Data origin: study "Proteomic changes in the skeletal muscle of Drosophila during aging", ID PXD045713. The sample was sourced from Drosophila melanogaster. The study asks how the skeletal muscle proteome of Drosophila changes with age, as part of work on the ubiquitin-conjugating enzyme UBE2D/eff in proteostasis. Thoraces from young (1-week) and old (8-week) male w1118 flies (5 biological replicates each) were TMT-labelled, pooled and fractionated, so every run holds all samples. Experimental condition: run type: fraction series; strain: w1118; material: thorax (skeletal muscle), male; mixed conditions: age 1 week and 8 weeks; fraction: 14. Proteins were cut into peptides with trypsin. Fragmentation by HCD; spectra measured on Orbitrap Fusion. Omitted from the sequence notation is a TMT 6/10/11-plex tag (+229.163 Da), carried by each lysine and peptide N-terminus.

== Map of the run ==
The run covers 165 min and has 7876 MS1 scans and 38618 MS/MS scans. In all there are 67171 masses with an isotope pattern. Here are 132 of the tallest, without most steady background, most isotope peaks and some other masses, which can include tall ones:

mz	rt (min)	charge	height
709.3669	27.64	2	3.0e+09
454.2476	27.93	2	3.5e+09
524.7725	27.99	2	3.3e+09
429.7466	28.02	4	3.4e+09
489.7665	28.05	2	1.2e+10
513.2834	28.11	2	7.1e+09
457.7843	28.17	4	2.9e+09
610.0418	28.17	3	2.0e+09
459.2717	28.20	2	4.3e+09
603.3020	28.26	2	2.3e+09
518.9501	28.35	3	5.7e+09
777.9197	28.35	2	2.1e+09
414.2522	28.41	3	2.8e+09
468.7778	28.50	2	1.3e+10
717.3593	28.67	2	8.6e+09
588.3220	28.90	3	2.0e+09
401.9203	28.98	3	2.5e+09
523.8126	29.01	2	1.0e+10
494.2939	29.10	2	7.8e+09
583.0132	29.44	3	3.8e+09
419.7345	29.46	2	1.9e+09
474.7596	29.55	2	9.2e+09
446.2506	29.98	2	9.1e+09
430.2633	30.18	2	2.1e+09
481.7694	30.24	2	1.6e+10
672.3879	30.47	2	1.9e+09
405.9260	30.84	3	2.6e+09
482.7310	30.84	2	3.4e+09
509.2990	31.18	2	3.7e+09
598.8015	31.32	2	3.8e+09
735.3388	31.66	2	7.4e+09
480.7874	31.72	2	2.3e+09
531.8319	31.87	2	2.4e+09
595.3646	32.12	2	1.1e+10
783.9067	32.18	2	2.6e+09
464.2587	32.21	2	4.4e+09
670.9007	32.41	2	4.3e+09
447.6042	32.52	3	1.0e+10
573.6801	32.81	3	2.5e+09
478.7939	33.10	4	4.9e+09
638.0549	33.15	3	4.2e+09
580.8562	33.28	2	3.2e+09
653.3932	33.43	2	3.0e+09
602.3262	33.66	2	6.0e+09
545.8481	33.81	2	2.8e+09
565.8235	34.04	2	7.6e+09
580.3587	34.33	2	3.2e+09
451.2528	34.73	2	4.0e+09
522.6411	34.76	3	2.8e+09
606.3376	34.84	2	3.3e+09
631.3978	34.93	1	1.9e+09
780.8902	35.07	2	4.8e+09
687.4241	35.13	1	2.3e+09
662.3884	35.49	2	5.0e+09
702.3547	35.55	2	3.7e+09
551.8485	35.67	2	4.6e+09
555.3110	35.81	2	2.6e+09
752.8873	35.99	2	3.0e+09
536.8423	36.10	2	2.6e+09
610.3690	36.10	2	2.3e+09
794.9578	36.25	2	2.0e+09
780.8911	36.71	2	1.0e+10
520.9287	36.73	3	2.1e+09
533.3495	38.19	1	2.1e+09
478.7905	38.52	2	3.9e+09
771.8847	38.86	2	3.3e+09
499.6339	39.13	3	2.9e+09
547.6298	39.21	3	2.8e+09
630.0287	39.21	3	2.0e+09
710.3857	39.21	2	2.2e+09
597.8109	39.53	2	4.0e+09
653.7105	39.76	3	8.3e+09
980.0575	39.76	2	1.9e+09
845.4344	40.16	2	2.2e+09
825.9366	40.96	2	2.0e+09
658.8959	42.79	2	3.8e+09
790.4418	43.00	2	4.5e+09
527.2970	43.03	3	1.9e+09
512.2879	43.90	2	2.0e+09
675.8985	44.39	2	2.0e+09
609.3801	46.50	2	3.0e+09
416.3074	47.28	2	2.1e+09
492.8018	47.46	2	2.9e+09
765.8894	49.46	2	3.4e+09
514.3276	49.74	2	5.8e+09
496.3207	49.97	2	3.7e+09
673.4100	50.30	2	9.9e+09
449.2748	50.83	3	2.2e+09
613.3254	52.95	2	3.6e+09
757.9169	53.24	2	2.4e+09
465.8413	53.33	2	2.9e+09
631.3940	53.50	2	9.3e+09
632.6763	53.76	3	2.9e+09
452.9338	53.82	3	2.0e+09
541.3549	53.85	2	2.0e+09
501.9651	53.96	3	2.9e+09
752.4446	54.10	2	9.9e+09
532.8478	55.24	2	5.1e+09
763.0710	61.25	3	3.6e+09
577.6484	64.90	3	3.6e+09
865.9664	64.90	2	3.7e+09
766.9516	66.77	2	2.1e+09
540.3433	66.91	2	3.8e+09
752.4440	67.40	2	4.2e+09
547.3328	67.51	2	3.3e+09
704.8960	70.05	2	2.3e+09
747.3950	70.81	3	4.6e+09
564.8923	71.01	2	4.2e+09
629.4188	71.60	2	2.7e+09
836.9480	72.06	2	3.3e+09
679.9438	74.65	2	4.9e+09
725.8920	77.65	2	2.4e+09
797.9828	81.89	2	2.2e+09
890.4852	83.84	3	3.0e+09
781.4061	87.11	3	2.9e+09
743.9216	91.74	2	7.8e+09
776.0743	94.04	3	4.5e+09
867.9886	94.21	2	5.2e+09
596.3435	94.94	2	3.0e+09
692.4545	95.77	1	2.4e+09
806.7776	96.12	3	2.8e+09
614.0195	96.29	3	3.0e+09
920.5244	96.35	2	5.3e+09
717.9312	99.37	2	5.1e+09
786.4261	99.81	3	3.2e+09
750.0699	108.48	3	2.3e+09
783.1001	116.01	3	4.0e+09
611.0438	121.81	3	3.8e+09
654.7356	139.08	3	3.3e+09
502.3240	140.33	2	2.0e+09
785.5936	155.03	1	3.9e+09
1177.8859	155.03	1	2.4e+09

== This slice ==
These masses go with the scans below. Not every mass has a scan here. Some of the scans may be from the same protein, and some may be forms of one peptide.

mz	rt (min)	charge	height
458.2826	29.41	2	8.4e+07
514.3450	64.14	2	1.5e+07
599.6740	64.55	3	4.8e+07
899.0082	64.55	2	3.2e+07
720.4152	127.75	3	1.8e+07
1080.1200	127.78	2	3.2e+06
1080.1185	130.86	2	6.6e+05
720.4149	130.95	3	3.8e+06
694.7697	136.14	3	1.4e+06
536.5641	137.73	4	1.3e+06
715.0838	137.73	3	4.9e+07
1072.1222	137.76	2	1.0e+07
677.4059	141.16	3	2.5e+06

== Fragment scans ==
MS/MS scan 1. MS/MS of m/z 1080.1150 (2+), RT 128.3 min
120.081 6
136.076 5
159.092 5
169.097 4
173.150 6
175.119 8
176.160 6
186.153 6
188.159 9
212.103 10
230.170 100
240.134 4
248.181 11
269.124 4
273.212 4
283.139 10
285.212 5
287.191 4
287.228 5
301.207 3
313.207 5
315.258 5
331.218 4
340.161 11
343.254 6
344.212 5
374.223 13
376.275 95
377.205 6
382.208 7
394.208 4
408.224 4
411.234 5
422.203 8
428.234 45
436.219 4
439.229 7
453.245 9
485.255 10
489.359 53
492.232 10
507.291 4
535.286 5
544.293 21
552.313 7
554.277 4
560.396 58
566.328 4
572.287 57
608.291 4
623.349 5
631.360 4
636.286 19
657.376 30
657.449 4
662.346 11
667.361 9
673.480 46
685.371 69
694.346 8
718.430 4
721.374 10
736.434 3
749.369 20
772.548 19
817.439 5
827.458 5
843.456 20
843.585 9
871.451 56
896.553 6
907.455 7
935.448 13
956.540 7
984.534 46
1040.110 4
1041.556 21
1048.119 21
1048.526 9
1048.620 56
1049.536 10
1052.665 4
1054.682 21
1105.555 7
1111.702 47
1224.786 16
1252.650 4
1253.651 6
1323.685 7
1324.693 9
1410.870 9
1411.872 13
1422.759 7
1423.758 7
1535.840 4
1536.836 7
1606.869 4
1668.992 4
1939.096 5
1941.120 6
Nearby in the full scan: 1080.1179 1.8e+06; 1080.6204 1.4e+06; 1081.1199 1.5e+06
Labelled peaks:
mz,ion
376.275,y1 +K
489.359,y2 +L
560.396,y3 +A
673.480,y4 +L
772.548,y5 +V
843.585,y6 +A
1054.682,y8 +PN
1111.702,y9 +G
1224.786,y10 +L
1410.870,y11 +W
377.205,b1 +M[Oxidation]
492.232,b2 +D
636.286,b4 +GS
749.369,b5 +I
935.448,b6 +W
1048.526,b7 +L
1105.555,b8 +G
428.234,b2-CH4SO
485.255,b3-CH4SO
572.287,b4-CH4SO
685.371,b5-CH4SO
871.451,b6-CH4SO
984.534,b7-CH4SO
1041.556,b8-CH4SO
1252.650,b10-CH4SO
1323.685,b11-CH4SO
1422.759,b12-CH4SO
1535.840,b13-CH4SO
1606.869,b14-CH4SO
608.291,a4
721.374,a5
907.455,a6
1048.119,precursor-CH4SO^2
269.124,internal-GPN
283.139,internal-PNA
340.161,internal-GPNA
382.208,internal-LGPN
566.328,internal-PNAVLA
159.092,imm(W)
230.170,tag ion
1049.536,b7 isotope
1253.651,b10-CH4SO isotope
1324.693,b11-CH4SO isotope
1411.872,y11 isotope
1423.758,b12-CH4SO isotope
1536.836,b13-CH4SO isotope
Assignment: M[Oxidation]DGSIWLGPNAVLALK 0.99
Protein: L-2-hydroxyglutarate dehydrogenase, mitochondrial (L2HGDH, Q9VJ28)

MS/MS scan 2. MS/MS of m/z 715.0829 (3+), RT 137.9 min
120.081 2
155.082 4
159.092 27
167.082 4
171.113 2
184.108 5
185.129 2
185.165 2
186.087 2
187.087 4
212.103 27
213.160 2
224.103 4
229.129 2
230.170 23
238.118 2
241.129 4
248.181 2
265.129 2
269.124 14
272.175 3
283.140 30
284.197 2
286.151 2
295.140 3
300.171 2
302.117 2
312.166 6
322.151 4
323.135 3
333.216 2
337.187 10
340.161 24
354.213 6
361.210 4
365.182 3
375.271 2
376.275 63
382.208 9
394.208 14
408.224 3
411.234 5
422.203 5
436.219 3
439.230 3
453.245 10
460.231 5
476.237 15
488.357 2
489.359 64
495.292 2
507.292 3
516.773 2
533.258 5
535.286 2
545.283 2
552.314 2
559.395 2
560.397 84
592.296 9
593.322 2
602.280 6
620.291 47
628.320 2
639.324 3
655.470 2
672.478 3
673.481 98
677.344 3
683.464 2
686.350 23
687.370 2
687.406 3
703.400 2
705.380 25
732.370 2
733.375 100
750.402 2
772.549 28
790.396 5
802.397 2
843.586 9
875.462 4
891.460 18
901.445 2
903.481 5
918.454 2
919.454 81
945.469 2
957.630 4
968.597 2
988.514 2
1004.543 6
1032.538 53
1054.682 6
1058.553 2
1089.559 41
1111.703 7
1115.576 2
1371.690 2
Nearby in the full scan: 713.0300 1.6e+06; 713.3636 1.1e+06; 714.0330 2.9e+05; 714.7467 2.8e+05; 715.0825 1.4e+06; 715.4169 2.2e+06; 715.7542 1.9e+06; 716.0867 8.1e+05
Against scan 1, the neutral mass is about 15.99 Da lighter. Recurring here: that scan's y1, y2, y3, y4, y5, y6, y8 and y9. Moved by the same mass: scan 1's b1 to 361.210, b2 to 476.237, b4 to 620.291, b5 to 733.375, b6 to 919.454.
Labelled peaks:
mz,ion
376.275,y1 +K
489.359,y2 +L
560.397,y3 +A
673.481,y4 +L
772.549,y5 +V
843.586,y6 +A
957.630,y7 +N
1054.682,y8 +P
1111.703,y9 +G
361.210,b1 +M
476.237,b2 +D
533.258,b3 +G
620.291,b4 +S
733.375,b5 +I
919.454,b6 +W
1032.538,b7 +L
1089.559,b8 +G
1371.690,b11 +PNA
655.470,y4-H2O
602.280,b4-H2O
901.445,b6-H2O
333.216,a1
592.296,a4
705.380,a5
891.460,a6
1004.543,a7
155.082,internal-GP
171.113,internal-LG
184.108,internal-PN-CO
185.129,internal-LA
185.165,internal-VL-CO
186.087,internal-NA
212.103,internal-PN
213.160,internal-VL
269.124,internal-GPN
272.175,internal-IW-CO
283.140,internal-PNA
284.197,internal-AVL
300.171,internal-IW
340.161,internal-GPNA
382.208,internal-LGPN
495.292,internal-PNAVL
159.092,imm(W)
230.170,tag ion
Assignment: MDGSIWLGPNAVLALK 0.99
Protein: L-2-hydroxyglutarate dehydrogenase, mitochondrial (L2HGDH, Q9VJ28)

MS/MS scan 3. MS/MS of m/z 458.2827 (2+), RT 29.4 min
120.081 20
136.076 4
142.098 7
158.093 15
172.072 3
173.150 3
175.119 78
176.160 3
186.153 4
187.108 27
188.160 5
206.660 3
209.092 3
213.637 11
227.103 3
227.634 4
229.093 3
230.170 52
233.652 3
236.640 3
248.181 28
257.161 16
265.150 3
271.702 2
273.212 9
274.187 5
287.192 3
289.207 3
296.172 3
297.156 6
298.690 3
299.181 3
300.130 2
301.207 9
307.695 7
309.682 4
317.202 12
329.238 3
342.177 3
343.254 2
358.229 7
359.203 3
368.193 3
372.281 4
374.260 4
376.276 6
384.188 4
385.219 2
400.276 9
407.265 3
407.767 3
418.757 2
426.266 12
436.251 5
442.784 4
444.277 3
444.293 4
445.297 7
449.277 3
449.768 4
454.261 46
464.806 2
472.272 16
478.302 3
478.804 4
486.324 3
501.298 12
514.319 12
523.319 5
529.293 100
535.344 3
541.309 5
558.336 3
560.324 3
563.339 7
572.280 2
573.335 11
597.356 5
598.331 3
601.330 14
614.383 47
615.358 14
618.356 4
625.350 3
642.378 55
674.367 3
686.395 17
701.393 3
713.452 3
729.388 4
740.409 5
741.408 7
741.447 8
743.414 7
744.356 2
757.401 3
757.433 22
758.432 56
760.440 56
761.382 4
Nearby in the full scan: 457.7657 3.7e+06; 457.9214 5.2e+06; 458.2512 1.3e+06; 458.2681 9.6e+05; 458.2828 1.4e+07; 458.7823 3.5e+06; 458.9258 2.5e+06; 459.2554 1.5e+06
Labelled peaks:
mz,ion
175.119,y1 +R
274.187,y2 +V
444.293,y4 +GI
558.336,y5 +N
615.358,y6 +G
301.207,b1 +A
358.229,b2 +G
472.272,b3 +N
529.293,b4 +G
642.378,b5 +I
741.447,b6 +V
158.093,y1-NH3
257.161,y2-NH3
541.309,y5-NH3
598.331,y6-NH3
454.261,b3-H2O
625.350,b5-NH3
273.212,a1
444.277,a3
501.298,a4
614.383,a5
713.452,a6
449.277,precursor-H2O^2
449.768,precursor-NH3^2
229.093,internal-GNG
342.177,internal-GNGI
230.170,tag ion
Assignment: AGNGIVR 0.99
Protein: Unconventional myosin IC (Myo61F, Q23979)

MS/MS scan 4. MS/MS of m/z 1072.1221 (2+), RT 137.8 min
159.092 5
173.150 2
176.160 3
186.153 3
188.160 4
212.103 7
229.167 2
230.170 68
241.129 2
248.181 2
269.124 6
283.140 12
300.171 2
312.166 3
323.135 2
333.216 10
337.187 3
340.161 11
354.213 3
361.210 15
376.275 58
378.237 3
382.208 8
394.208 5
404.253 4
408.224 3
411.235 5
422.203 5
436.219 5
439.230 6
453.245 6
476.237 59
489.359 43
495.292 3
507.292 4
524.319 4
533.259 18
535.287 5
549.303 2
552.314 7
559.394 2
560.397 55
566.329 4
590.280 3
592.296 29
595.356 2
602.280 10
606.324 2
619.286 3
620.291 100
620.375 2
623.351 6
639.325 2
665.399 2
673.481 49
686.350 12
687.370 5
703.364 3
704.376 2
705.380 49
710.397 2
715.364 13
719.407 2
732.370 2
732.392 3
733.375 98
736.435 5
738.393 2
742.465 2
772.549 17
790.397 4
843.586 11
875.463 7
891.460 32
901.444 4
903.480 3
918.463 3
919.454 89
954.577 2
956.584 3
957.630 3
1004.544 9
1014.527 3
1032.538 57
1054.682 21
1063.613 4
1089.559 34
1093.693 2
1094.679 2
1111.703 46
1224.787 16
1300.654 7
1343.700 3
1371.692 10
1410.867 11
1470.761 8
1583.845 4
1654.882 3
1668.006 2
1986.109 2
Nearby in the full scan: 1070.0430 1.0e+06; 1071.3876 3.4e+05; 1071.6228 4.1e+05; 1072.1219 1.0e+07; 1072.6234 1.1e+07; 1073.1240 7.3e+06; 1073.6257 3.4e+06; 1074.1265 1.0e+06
Same neutral mass as scan 2, at another charge and at about the same time. Shared peaks include scan 2's y2, y3, y4, y5, y6, y7, y8 and y9.
Labelled peaks:
mz,ion
376.275,y1 +K
489.359,y2 +L
560.397,y3 +A
673.481,y4 +L
772.549,y5 +V
843.586,y6 +A
957.630,y7 +N
1054.682,y8 +P
1111.703,y9 +G
1224.787,y10 +L
1410.867,y11 +W
1668.006,y14 +GSI
361.210,b1 +M
476.237,b2 +D
533.259,b3 +G
620.291,b4 +S
733.375,b5 +I
919.454,b6 +W
1032.538,b7 +L
1089.559,b8 +G
1300.654,b10 +PN
1371.692,b11 +A
1470.761,b12 +V
1583.845,b13 +L
1654.882,b14 +A
1094.679,y9-NH3
602.280,b4-H2O
715.364,b5-H2O
901.444,b6-H2O
1014.527,b7-H2O
333.216,a1
592.296,a4
705.380,a5
891.460,a6
1004.544,a7
1343.700,a11
1063.613,precursor-NH3^2
212.103,internal-PN
269.124,internal-GPN
283.140,internal-PNA
300.171,internal-IW
340.161,internal-GPNA
382.208,internal-LGPN
495.292,internal-PNAVL
566.329,internal-PNAVLA
159.092,imm(W)
230.170,tag ion
Assignment: MDGSIWLGPNAVLALK 0.99
Protein: L-2-hydroxyglutarate dehydrogenase, mitochondrial (L2HGDH, Q9VJ28)

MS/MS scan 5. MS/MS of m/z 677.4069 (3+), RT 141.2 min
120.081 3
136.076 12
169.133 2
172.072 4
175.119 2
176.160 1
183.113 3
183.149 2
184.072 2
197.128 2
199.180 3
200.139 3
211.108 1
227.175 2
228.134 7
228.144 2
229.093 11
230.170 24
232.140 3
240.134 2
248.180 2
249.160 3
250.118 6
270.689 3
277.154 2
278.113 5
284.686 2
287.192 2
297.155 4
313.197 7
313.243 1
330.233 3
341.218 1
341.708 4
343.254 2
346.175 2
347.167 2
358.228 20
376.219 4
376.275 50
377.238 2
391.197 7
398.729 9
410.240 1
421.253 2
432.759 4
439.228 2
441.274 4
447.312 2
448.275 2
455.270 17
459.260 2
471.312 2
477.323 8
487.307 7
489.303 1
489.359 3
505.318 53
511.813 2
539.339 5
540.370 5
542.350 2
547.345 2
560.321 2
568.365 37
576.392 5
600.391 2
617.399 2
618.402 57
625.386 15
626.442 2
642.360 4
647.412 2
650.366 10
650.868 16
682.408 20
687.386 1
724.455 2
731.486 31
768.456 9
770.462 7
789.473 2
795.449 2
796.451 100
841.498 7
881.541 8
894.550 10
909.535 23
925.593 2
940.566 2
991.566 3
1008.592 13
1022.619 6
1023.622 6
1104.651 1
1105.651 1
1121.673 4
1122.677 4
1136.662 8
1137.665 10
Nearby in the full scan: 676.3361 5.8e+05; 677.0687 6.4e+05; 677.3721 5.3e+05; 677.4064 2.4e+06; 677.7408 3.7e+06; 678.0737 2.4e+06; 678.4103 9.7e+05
Labelled peaks:
mz,ion
376.275,y1 +K
505.318,y2 +E
618.402,y3 +L
731.486,y4 +L
894.550,y5 +Y
1008.592,y6 +N
1121.673,y7 +L
287.192,b1 +G
358.228,b2 +A
568.365,b4 +PI
625.386,b5 +G
682.408,b6 +G
796.451,b7 +N
909.535,b8 +I
1022.619,b9 +L
1136.662,b10 +N
487.307,y2-H2O
600.391,y3-H2O
991.566,y6-NH3
1104.651,y7-NH3
330.233,a2
540.370,a4
768.456,a7
881.541,a8
172.072,internal-GN
199.180,internal-IL-CO
200.139,internal-NI-CO
227.175,internal-IL
228.134,internal-NI
229.093,internal-GGN
249.160,internal-YL-CO
250.118,internal-NY-CO
277.154,internal-YL
278.113,internal-NY
341.218,internal-NIL
391.197,internal-LNY
439.228,internal-PIGGN
136.076,imm(Y)
230.170,tag ion
1023.622,b9 isotope
1105.651,y7-NH3 isotope
1122.677,y7 isotope
1137.665,b10 isotope
Assignment: GAPIGGNILNYLLEK 0.99
Protein: Unconventional myosin IC (Myo61F, Q23979)

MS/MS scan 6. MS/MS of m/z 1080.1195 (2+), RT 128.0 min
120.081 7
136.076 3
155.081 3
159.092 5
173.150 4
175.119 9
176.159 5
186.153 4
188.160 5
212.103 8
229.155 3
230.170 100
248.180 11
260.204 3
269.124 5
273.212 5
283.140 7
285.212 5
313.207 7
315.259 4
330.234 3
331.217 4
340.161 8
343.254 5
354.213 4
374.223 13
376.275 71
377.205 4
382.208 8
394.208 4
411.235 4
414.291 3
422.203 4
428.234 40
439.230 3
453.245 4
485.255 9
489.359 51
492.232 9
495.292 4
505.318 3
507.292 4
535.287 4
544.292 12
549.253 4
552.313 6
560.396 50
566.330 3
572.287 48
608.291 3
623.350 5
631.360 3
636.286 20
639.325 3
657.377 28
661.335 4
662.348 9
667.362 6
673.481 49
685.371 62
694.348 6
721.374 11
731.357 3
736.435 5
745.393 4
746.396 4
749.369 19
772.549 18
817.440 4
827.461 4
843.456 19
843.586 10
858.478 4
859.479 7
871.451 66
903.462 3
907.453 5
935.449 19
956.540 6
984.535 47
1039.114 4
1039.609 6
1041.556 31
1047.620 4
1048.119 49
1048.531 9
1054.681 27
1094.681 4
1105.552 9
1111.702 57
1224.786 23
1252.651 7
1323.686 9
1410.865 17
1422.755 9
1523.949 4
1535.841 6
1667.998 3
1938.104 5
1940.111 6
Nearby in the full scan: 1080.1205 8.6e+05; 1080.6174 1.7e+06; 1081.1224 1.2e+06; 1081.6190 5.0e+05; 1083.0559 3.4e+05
Same precursor as scan 1 and at about the same time. Shared peaks include that scan's y3, y4, y5, y6, y8, y9, y10 and y11.
Labelled peaks:
mz,ion
376.275,y1 +K
489.359,y2 +L
560.396,y3 +A
673.481,y4 +L
772.549,y5 +V
843.586,y6 +A
1054.681,y8 +PN
1111.702,y9 +G
1224.786,y10 +L
1410.865,y11 +W
1523.949,y12 +I
1667.998,y14 +GS
377.205,b1 +M[Oxidation]
492.232,b2 +D
549.253,b3 +G
636.286,b4 +S
749.369,b5 +I
935.449,b6 +W
1048.531,b7 +L
1105.552,b8 +G
1094.681,y9-NH3
428.234,b2-CH4SO
485.255,b3-CH4SO
572.287,b4-CH4SO
685.371,b5-CH4SO
731.357,b5-H2O
871.451,b6-CH4SO
984.535,b7-CH4SO
1041.556,b8-CH4SO
1252.651,b10-CH4SO
1323.686,b11-CH4SO
1422.755,b12-CH4SO
1535.841,b13-CH4SO
608.291,a4
721.374,a5
907.453,a6
1048.119,precursor-CH4SO^2
269.124,internal-GPN
283.140,internal-PNA
340.161,internal-GPNA
382.208,internal-LGPN
495.292,internal-PNAVL
566.330,internal-PNAVLA
159.092,imm(W)
230.170,tag ion
Assignment: M[Oxidation]DGSIWLGPNAVLALK 0.99
Protein: L-2-hydroxyglutarate dehydrogenase, mitochondrial (L2HGDH, Q9VJ28)

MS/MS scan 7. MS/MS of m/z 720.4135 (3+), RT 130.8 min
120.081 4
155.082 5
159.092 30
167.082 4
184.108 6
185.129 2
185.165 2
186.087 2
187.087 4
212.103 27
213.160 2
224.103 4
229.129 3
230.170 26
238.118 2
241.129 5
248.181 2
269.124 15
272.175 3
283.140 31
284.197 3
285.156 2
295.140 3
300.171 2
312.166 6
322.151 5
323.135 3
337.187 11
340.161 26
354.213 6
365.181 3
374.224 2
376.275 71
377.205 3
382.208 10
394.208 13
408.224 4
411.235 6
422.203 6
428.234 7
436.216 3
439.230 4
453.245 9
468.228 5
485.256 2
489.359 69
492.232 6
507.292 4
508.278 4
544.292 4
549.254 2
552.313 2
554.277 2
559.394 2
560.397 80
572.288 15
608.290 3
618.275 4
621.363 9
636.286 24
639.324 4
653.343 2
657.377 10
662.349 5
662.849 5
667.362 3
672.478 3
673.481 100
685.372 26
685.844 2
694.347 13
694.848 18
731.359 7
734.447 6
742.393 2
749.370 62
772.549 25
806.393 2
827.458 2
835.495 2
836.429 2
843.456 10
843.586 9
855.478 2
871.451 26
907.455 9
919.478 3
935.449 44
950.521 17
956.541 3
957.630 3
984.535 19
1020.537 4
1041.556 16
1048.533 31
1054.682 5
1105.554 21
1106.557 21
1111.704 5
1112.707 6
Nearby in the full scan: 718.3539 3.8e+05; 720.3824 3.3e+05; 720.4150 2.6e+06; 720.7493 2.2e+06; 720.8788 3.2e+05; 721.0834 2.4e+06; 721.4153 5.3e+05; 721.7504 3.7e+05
Same neutral mass as scan 1, in a different charge state, but 3 min later. Recurring here: that scan's y1, y2, y3, y4, y5, y6, y8 and y9.
Labelled peaks:
mz,ion
376.275,y1 +K
489.359,y2 +L
560.397,y3 +A
673.481,y4 +L
772.549,y5 +V
843.586,y6 +A
957.630,y7 +N
1054.682,y8 +P
1111.704,y9 +G
377.205,b1 +M[Oxidation]
492.232,b2 +D
549.254,b3 +G
636.286,b4 +S
749.370,b5 +I
935.449,b6 +W
1048.533,b7 +L
1105.554,b8 +G
428.234,b2-CH4SO
485.256,b3-CH4SO
572.288,b4-CH4SO
618.275,b4-H2O
685.372,b5-CH4SO
731.359,b5-H2O
871.451,b6-CH4SO
984.535,b7-CH4SO
1041.556,b8-CH4SO
608.290,a4
907.455,a6
1020.537,a7
155.082,internal-GP
184.108,internal-PN-CO
185.129,internal-LA
185.165,internal-VL-CO
186.087,internal-NA
212.103,internal-PN
213.160,internal-VL
269.124,internal-GPN
272.175,internal-IW-CO
283.140,internal-PNA
284.197,internal-AVL
285.156,internal-NAV
300.171,internal-IW
340.161,internal-GPNA
382.208,internal-LGPN
159.092,imm(W)
230.170,tag ion
1106.557,b8 isotope
1112.707,y9 isotope
Assignment: M[Oxidation]DGSIWLGPNAVLALK 0.99
Protein: L-2-hydroxyglutarate dehydrogenase, mitochondrial (L2HGDH, Q9VJ28)

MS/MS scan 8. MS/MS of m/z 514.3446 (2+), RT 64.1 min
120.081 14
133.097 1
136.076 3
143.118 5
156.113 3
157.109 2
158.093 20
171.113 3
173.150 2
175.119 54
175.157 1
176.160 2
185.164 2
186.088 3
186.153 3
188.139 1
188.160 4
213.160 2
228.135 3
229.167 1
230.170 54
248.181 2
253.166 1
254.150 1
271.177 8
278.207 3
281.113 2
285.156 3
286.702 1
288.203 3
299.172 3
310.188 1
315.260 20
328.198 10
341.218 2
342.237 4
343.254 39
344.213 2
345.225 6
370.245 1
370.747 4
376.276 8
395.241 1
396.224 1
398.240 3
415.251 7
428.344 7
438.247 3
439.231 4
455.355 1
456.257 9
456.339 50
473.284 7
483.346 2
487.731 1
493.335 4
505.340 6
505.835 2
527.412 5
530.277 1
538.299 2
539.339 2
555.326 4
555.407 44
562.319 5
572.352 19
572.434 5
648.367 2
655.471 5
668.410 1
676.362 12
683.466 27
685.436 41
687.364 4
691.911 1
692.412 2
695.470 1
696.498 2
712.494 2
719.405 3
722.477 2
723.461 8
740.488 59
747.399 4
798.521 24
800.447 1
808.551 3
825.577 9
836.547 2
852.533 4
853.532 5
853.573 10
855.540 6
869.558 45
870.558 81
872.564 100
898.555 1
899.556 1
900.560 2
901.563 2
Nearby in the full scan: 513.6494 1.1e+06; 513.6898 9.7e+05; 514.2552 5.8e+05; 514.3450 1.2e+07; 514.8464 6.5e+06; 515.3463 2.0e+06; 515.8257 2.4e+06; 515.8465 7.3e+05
Labelled peaks:
mz,ion
175.119,y1 +R
288.203,y2 +L
345.225,y3 +G
473.284,y4 +Q
572.352,y5 +V
685.436,y6 +L
343.254,b1 +L
456.339,b2 +L
555.407,b3 +V
683.466,b4 +Q
740.488,b5 +G
853.573,b6 +L
157.109,y1-H2O
158.093,y1-NH3
271.177,y2-NH3
328.198,y3-NH3
456.257,y4-NH3
555.326,y5-NH3
668.410,y6-NH3
722.477,b5-H2O
723.461,b5-NH3
836.547,b6-NH3
315.260,a1
428.344,a2
527.412,a3
655.471,a4
712.494,a5
825.577,a6
505.340,precursor-H2O^2
505.835,precursor-NH3^2
143.118,internal-GL-CO
171.113,internal-GL
185.164,internal-LV-CO
186.088,internal-QG
213.160,internal-LV
228.135,internal-VQ
285.156,internal-VQG
299.172,internal-QGL
341.218,internal-LVQ
398.240,internal-LVQG
230.170,tag ion
Assignment: LLVQGLR 0.75; or LIVQGLR 0.20
I/L variants: identical fragment masses.
Protein: L-2-hydroxyglutarate dehydrogenase, mitochondrial (L2HGDH, Q9VJ28)

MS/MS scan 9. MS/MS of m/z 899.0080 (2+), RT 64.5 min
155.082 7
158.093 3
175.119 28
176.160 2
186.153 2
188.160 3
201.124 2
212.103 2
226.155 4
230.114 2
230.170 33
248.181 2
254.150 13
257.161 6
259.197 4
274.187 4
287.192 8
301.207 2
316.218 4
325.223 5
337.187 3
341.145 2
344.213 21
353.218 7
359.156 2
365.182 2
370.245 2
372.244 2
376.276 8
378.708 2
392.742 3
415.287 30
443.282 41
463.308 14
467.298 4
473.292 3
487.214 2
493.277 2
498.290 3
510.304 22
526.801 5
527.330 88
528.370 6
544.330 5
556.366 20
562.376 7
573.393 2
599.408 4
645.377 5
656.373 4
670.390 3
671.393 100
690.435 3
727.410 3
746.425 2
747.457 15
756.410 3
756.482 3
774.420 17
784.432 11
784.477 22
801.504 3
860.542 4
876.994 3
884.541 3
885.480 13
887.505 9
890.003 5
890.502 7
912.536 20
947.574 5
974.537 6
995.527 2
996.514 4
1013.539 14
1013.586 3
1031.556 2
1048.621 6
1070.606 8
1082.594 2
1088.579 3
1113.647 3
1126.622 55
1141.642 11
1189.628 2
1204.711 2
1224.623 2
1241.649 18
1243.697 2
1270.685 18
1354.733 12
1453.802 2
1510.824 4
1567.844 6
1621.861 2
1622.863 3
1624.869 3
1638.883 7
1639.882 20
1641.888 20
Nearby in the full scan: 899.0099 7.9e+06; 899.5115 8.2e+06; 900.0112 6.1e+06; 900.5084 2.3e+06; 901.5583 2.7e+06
Labelled peaks:
mz,ion
175.119,y1 +R
274.187,y2 +V
527.330,y5 +PGV
656.373,y6 +E
727.410,y7 +A
784.432,y8 +G
885.480,y9 +T
1013.539,y10 +Q
1126.622,y11 +I
1241.649,y12 +D
1354.733,y13 +I
1453.802,y14 +V
1510.824,y15 +G
287.192,b1 +G
344.213,b2 +G
443.282,b3 +V
556.366,b4 +I
671.393,b5 +D
784.477,b6 +I
912.536,b7 +Q
1013.586,b8 +T
1070.606,b9 +G
1141.642,b10 +A
1270.685,b11 +E
158.093,y1-NH3
257.161,y2-NH3
510.304,y5-NH3
995.527,y10-H2O
996.514,y10-NH3
1224.623,y12-NH3
259.197,a1
316.218,a2
415.287,a3
528.370,a4
756.482,a6
884.541,a7
1113.647,a10
890.003,precursor-H2O^2
890.502,precursor-NH3^2
155.082,internal-PG
212.103,internal-QT-H2O
230.114,internal-QT
254.150,internal-PGV
353.218,internal-PGVV
359.156,internal-TGAE
230.170,tag ion
Assignment: GGVIDIQTGAEPGVVR 0.99
Protein: Unconventional myosin IC (Myo61F, Q23979)

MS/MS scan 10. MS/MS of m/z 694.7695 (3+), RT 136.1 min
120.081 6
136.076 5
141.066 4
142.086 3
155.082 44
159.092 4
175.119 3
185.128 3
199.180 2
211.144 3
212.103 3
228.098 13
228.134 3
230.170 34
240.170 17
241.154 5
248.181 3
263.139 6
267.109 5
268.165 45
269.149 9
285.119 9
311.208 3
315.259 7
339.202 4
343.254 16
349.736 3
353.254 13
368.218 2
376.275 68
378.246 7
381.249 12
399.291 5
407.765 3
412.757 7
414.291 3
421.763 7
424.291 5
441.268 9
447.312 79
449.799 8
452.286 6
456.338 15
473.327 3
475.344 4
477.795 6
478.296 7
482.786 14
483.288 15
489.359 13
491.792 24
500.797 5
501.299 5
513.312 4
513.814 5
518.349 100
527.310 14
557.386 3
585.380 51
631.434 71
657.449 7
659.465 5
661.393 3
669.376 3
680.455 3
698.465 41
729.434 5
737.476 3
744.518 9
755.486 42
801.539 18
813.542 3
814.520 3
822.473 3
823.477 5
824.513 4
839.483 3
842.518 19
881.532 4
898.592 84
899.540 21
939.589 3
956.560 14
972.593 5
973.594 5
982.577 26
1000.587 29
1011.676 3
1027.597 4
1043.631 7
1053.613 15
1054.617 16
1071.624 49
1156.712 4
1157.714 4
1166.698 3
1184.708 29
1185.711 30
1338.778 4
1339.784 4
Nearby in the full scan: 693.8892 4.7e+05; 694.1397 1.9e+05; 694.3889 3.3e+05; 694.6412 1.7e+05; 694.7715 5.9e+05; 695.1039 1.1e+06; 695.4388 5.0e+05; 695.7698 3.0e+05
Labelled peaks:
mz,ion
376.275,y1 +K
447.312,y2 +A
518.349,y3 +A
631.434,y4 +L
744.518,y5 +I
801.539,y6 +G
898.592,y7 +P
449.799,y7^2
1011.676,y8 +L
343.254,b1 +I
456.338,b2 +L
585.380,b3 +E
698.465,b4 +L
755.486,b5 +G
842.518,b6 +S
899.540,b7 +G
1000.587,b8 +T
1071.624,b9 +A
1184.708,b10 +L
1338.778,b12 +PG
680.455,b4-H2O
737.476,b5-H2O
824.513,b6-H2O
881.532,b7-H2O
982.577,b8-H2O
1053.613,b9-H2O
1166.698,b10-H2O
315.259,a1
557.386,a3
814.520,a6
972.593,a8
1043.631,a9
1156.712,a10
155.082,internal-PG
185.128,internal-AL
211.144,internal-LP
268.165,internal-LPG
339.202,internal-ALPG
381.249,internal-LPGI
452.286,internal-PGILA
230.170,tag ion
973.594,a8 isotope
1054.617,b9-H2O isotope
1157.714,a10 isotope
1185.711,b10 isotope
1339.784,b12 isotope
Assignment: ILELGSGTALPGILAAK 0.99
Protein: Histone-arginine methyltransferase METTL23 (Dmel\CG5013, Q9VEZ4)

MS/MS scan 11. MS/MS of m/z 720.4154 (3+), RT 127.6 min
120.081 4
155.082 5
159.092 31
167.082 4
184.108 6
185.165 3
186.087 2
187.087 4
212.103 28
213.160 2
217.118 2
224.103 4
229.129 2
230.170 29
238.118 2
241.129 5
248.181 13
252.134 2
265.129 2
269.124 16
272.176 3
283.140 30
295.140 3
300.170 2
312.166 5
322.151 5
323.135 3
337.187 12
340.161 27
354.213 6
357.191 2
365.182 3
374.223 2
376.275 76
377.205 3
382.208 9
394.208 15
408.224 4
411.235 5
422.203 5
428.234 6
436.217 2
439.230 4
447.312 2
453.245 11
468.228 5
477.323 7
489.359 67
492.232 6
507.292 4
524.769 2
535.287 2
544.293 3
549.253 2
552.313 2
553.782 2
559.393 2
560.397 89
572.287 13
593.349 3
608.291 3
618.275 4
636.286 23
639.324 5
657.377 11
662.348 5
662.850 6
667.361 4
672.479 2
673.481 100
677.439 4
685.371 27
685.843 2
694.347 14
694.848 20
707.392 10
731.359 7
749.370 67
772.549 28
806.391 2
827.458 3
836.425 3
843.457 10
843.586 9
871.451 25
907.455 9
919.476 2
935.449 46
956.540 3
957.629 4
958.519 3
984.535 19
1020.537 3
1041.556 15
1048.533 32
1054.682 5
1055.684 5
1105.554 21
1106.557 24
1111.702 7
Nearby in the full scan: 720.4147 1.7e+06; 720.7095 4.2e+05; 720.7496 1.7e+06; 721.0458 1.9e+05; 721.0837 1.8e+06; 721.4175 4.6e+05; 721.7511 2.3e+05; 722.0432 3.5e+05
Same neutral mass as scan 6, at another charge and at about the same time. Shared peaks include that scan's y1, y2, y3, y4, y5, y6, y8 and y9.
Labelled peaks:
mz,ion
376.275,y1 +K
489.359,y2 +L
560.397,y3 +A
673.481,y4 +L
772.549,y5 +V
843.586,y6 +A
957.629,y7 +N
1054.682,y8 +P
1111.702,y9 +G
377.205,b1 +M[Oxidation]
492.232,b2 +D
549.253,b3 +G
636.286,b4 +S
749.370,b5 +I
935.449,b6 +W
1048.533,b7 +L
1105.554,b8 +G
428.234,b2-CH4SO
572.287,b4-CH4SO
618.275,b4-H2O
685.371,b5-CH4SO
731.359,b5-H2O
871.451,b6-CH4SO
984.535,b7-CH4SO
1041.556,b8-CH4SO
608.291,a4
907.455,a6
1020.537,a7
155.082,internal-GP
184.108,internal-PN-CO
185.165,internal-VL-CO
186.087,internal-NA
212.103,internal-PN
213.160,internal-VL
269.124,internal-GPN
272.176,internal-IW-CO
283.140,internal-PNA
300.170,internal-IW
340.161,internal-GPNA
357.191,internal-WLG
382.208,internal-LGPN
159.092,imm(W)
230.170,tag ion
1055.684,y8 isotope
1106.557,b8 isotope
Assignment: M[Oxidation]DGSIWLGPNAVLALK 0.99
Protein: L-2-hydroxyglutarate dehydrogenase, mitochondrial (L2HGDH, Q9VJ28)

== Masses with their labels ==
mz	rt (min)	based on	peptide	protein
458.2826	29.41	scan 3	AGNGIVR	Myo61F
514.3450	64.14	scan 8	LLVQGLR (I or L uncertain)	L2HGDH
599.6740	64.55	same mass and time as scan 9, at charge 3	GGVIDIQTGAEPGVVR	Myo61F
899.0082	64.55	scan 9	GGVIDIQTGAEPGVVR	Myo61F
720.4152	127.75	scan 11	M[Oxidation]DGSIWLGPNAVLALK	L2HGDH
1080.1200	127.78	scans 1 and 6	M[Oxidation]DGSIWLGPNAVLALK	L2HGDH
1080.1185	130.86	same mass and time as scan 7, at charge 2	M[Oxidation]DGSIWLGPNAVLALK	L2HGDH
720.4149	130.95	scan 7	M[Oxidation]DGSIWLGPNAVLALK	L2HGDH
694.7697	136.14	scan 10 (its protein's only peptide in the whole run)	ILELGSGTALPGILAAK	Histone-arginine methyltransferase METTL23 (Q9VEZ4) (rests on one peptide)
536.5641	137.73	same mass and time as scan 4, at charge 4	MDGSIWLGPNAVLALK	L2HGDH
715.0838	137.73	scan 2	MDGSIWLGPNAVLALK	L2HGDH
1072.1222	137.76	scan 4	MDGSIWLGPNAVLALK	L2HGDH
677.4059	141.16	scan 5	GAPIGGNILNYLLEK	Myo61F

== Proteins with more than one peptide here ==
- Scans 1, 2, 4, 6, 7, 8 and 11: 2 peptides of L-2-hydroxyglutarate dehydrogenase, mitochondrial (L2HGDH, Q9VJ28). These scans cover residues 6-12 and 307-322 of its 455 residues.
- Scans 3, 5 and 9: 3 peptides of Unconventional myosin IC (Myo61F, Q23979). These scans cover residues 184-198, 547-553 and 1009-1024 of its 1035 residues.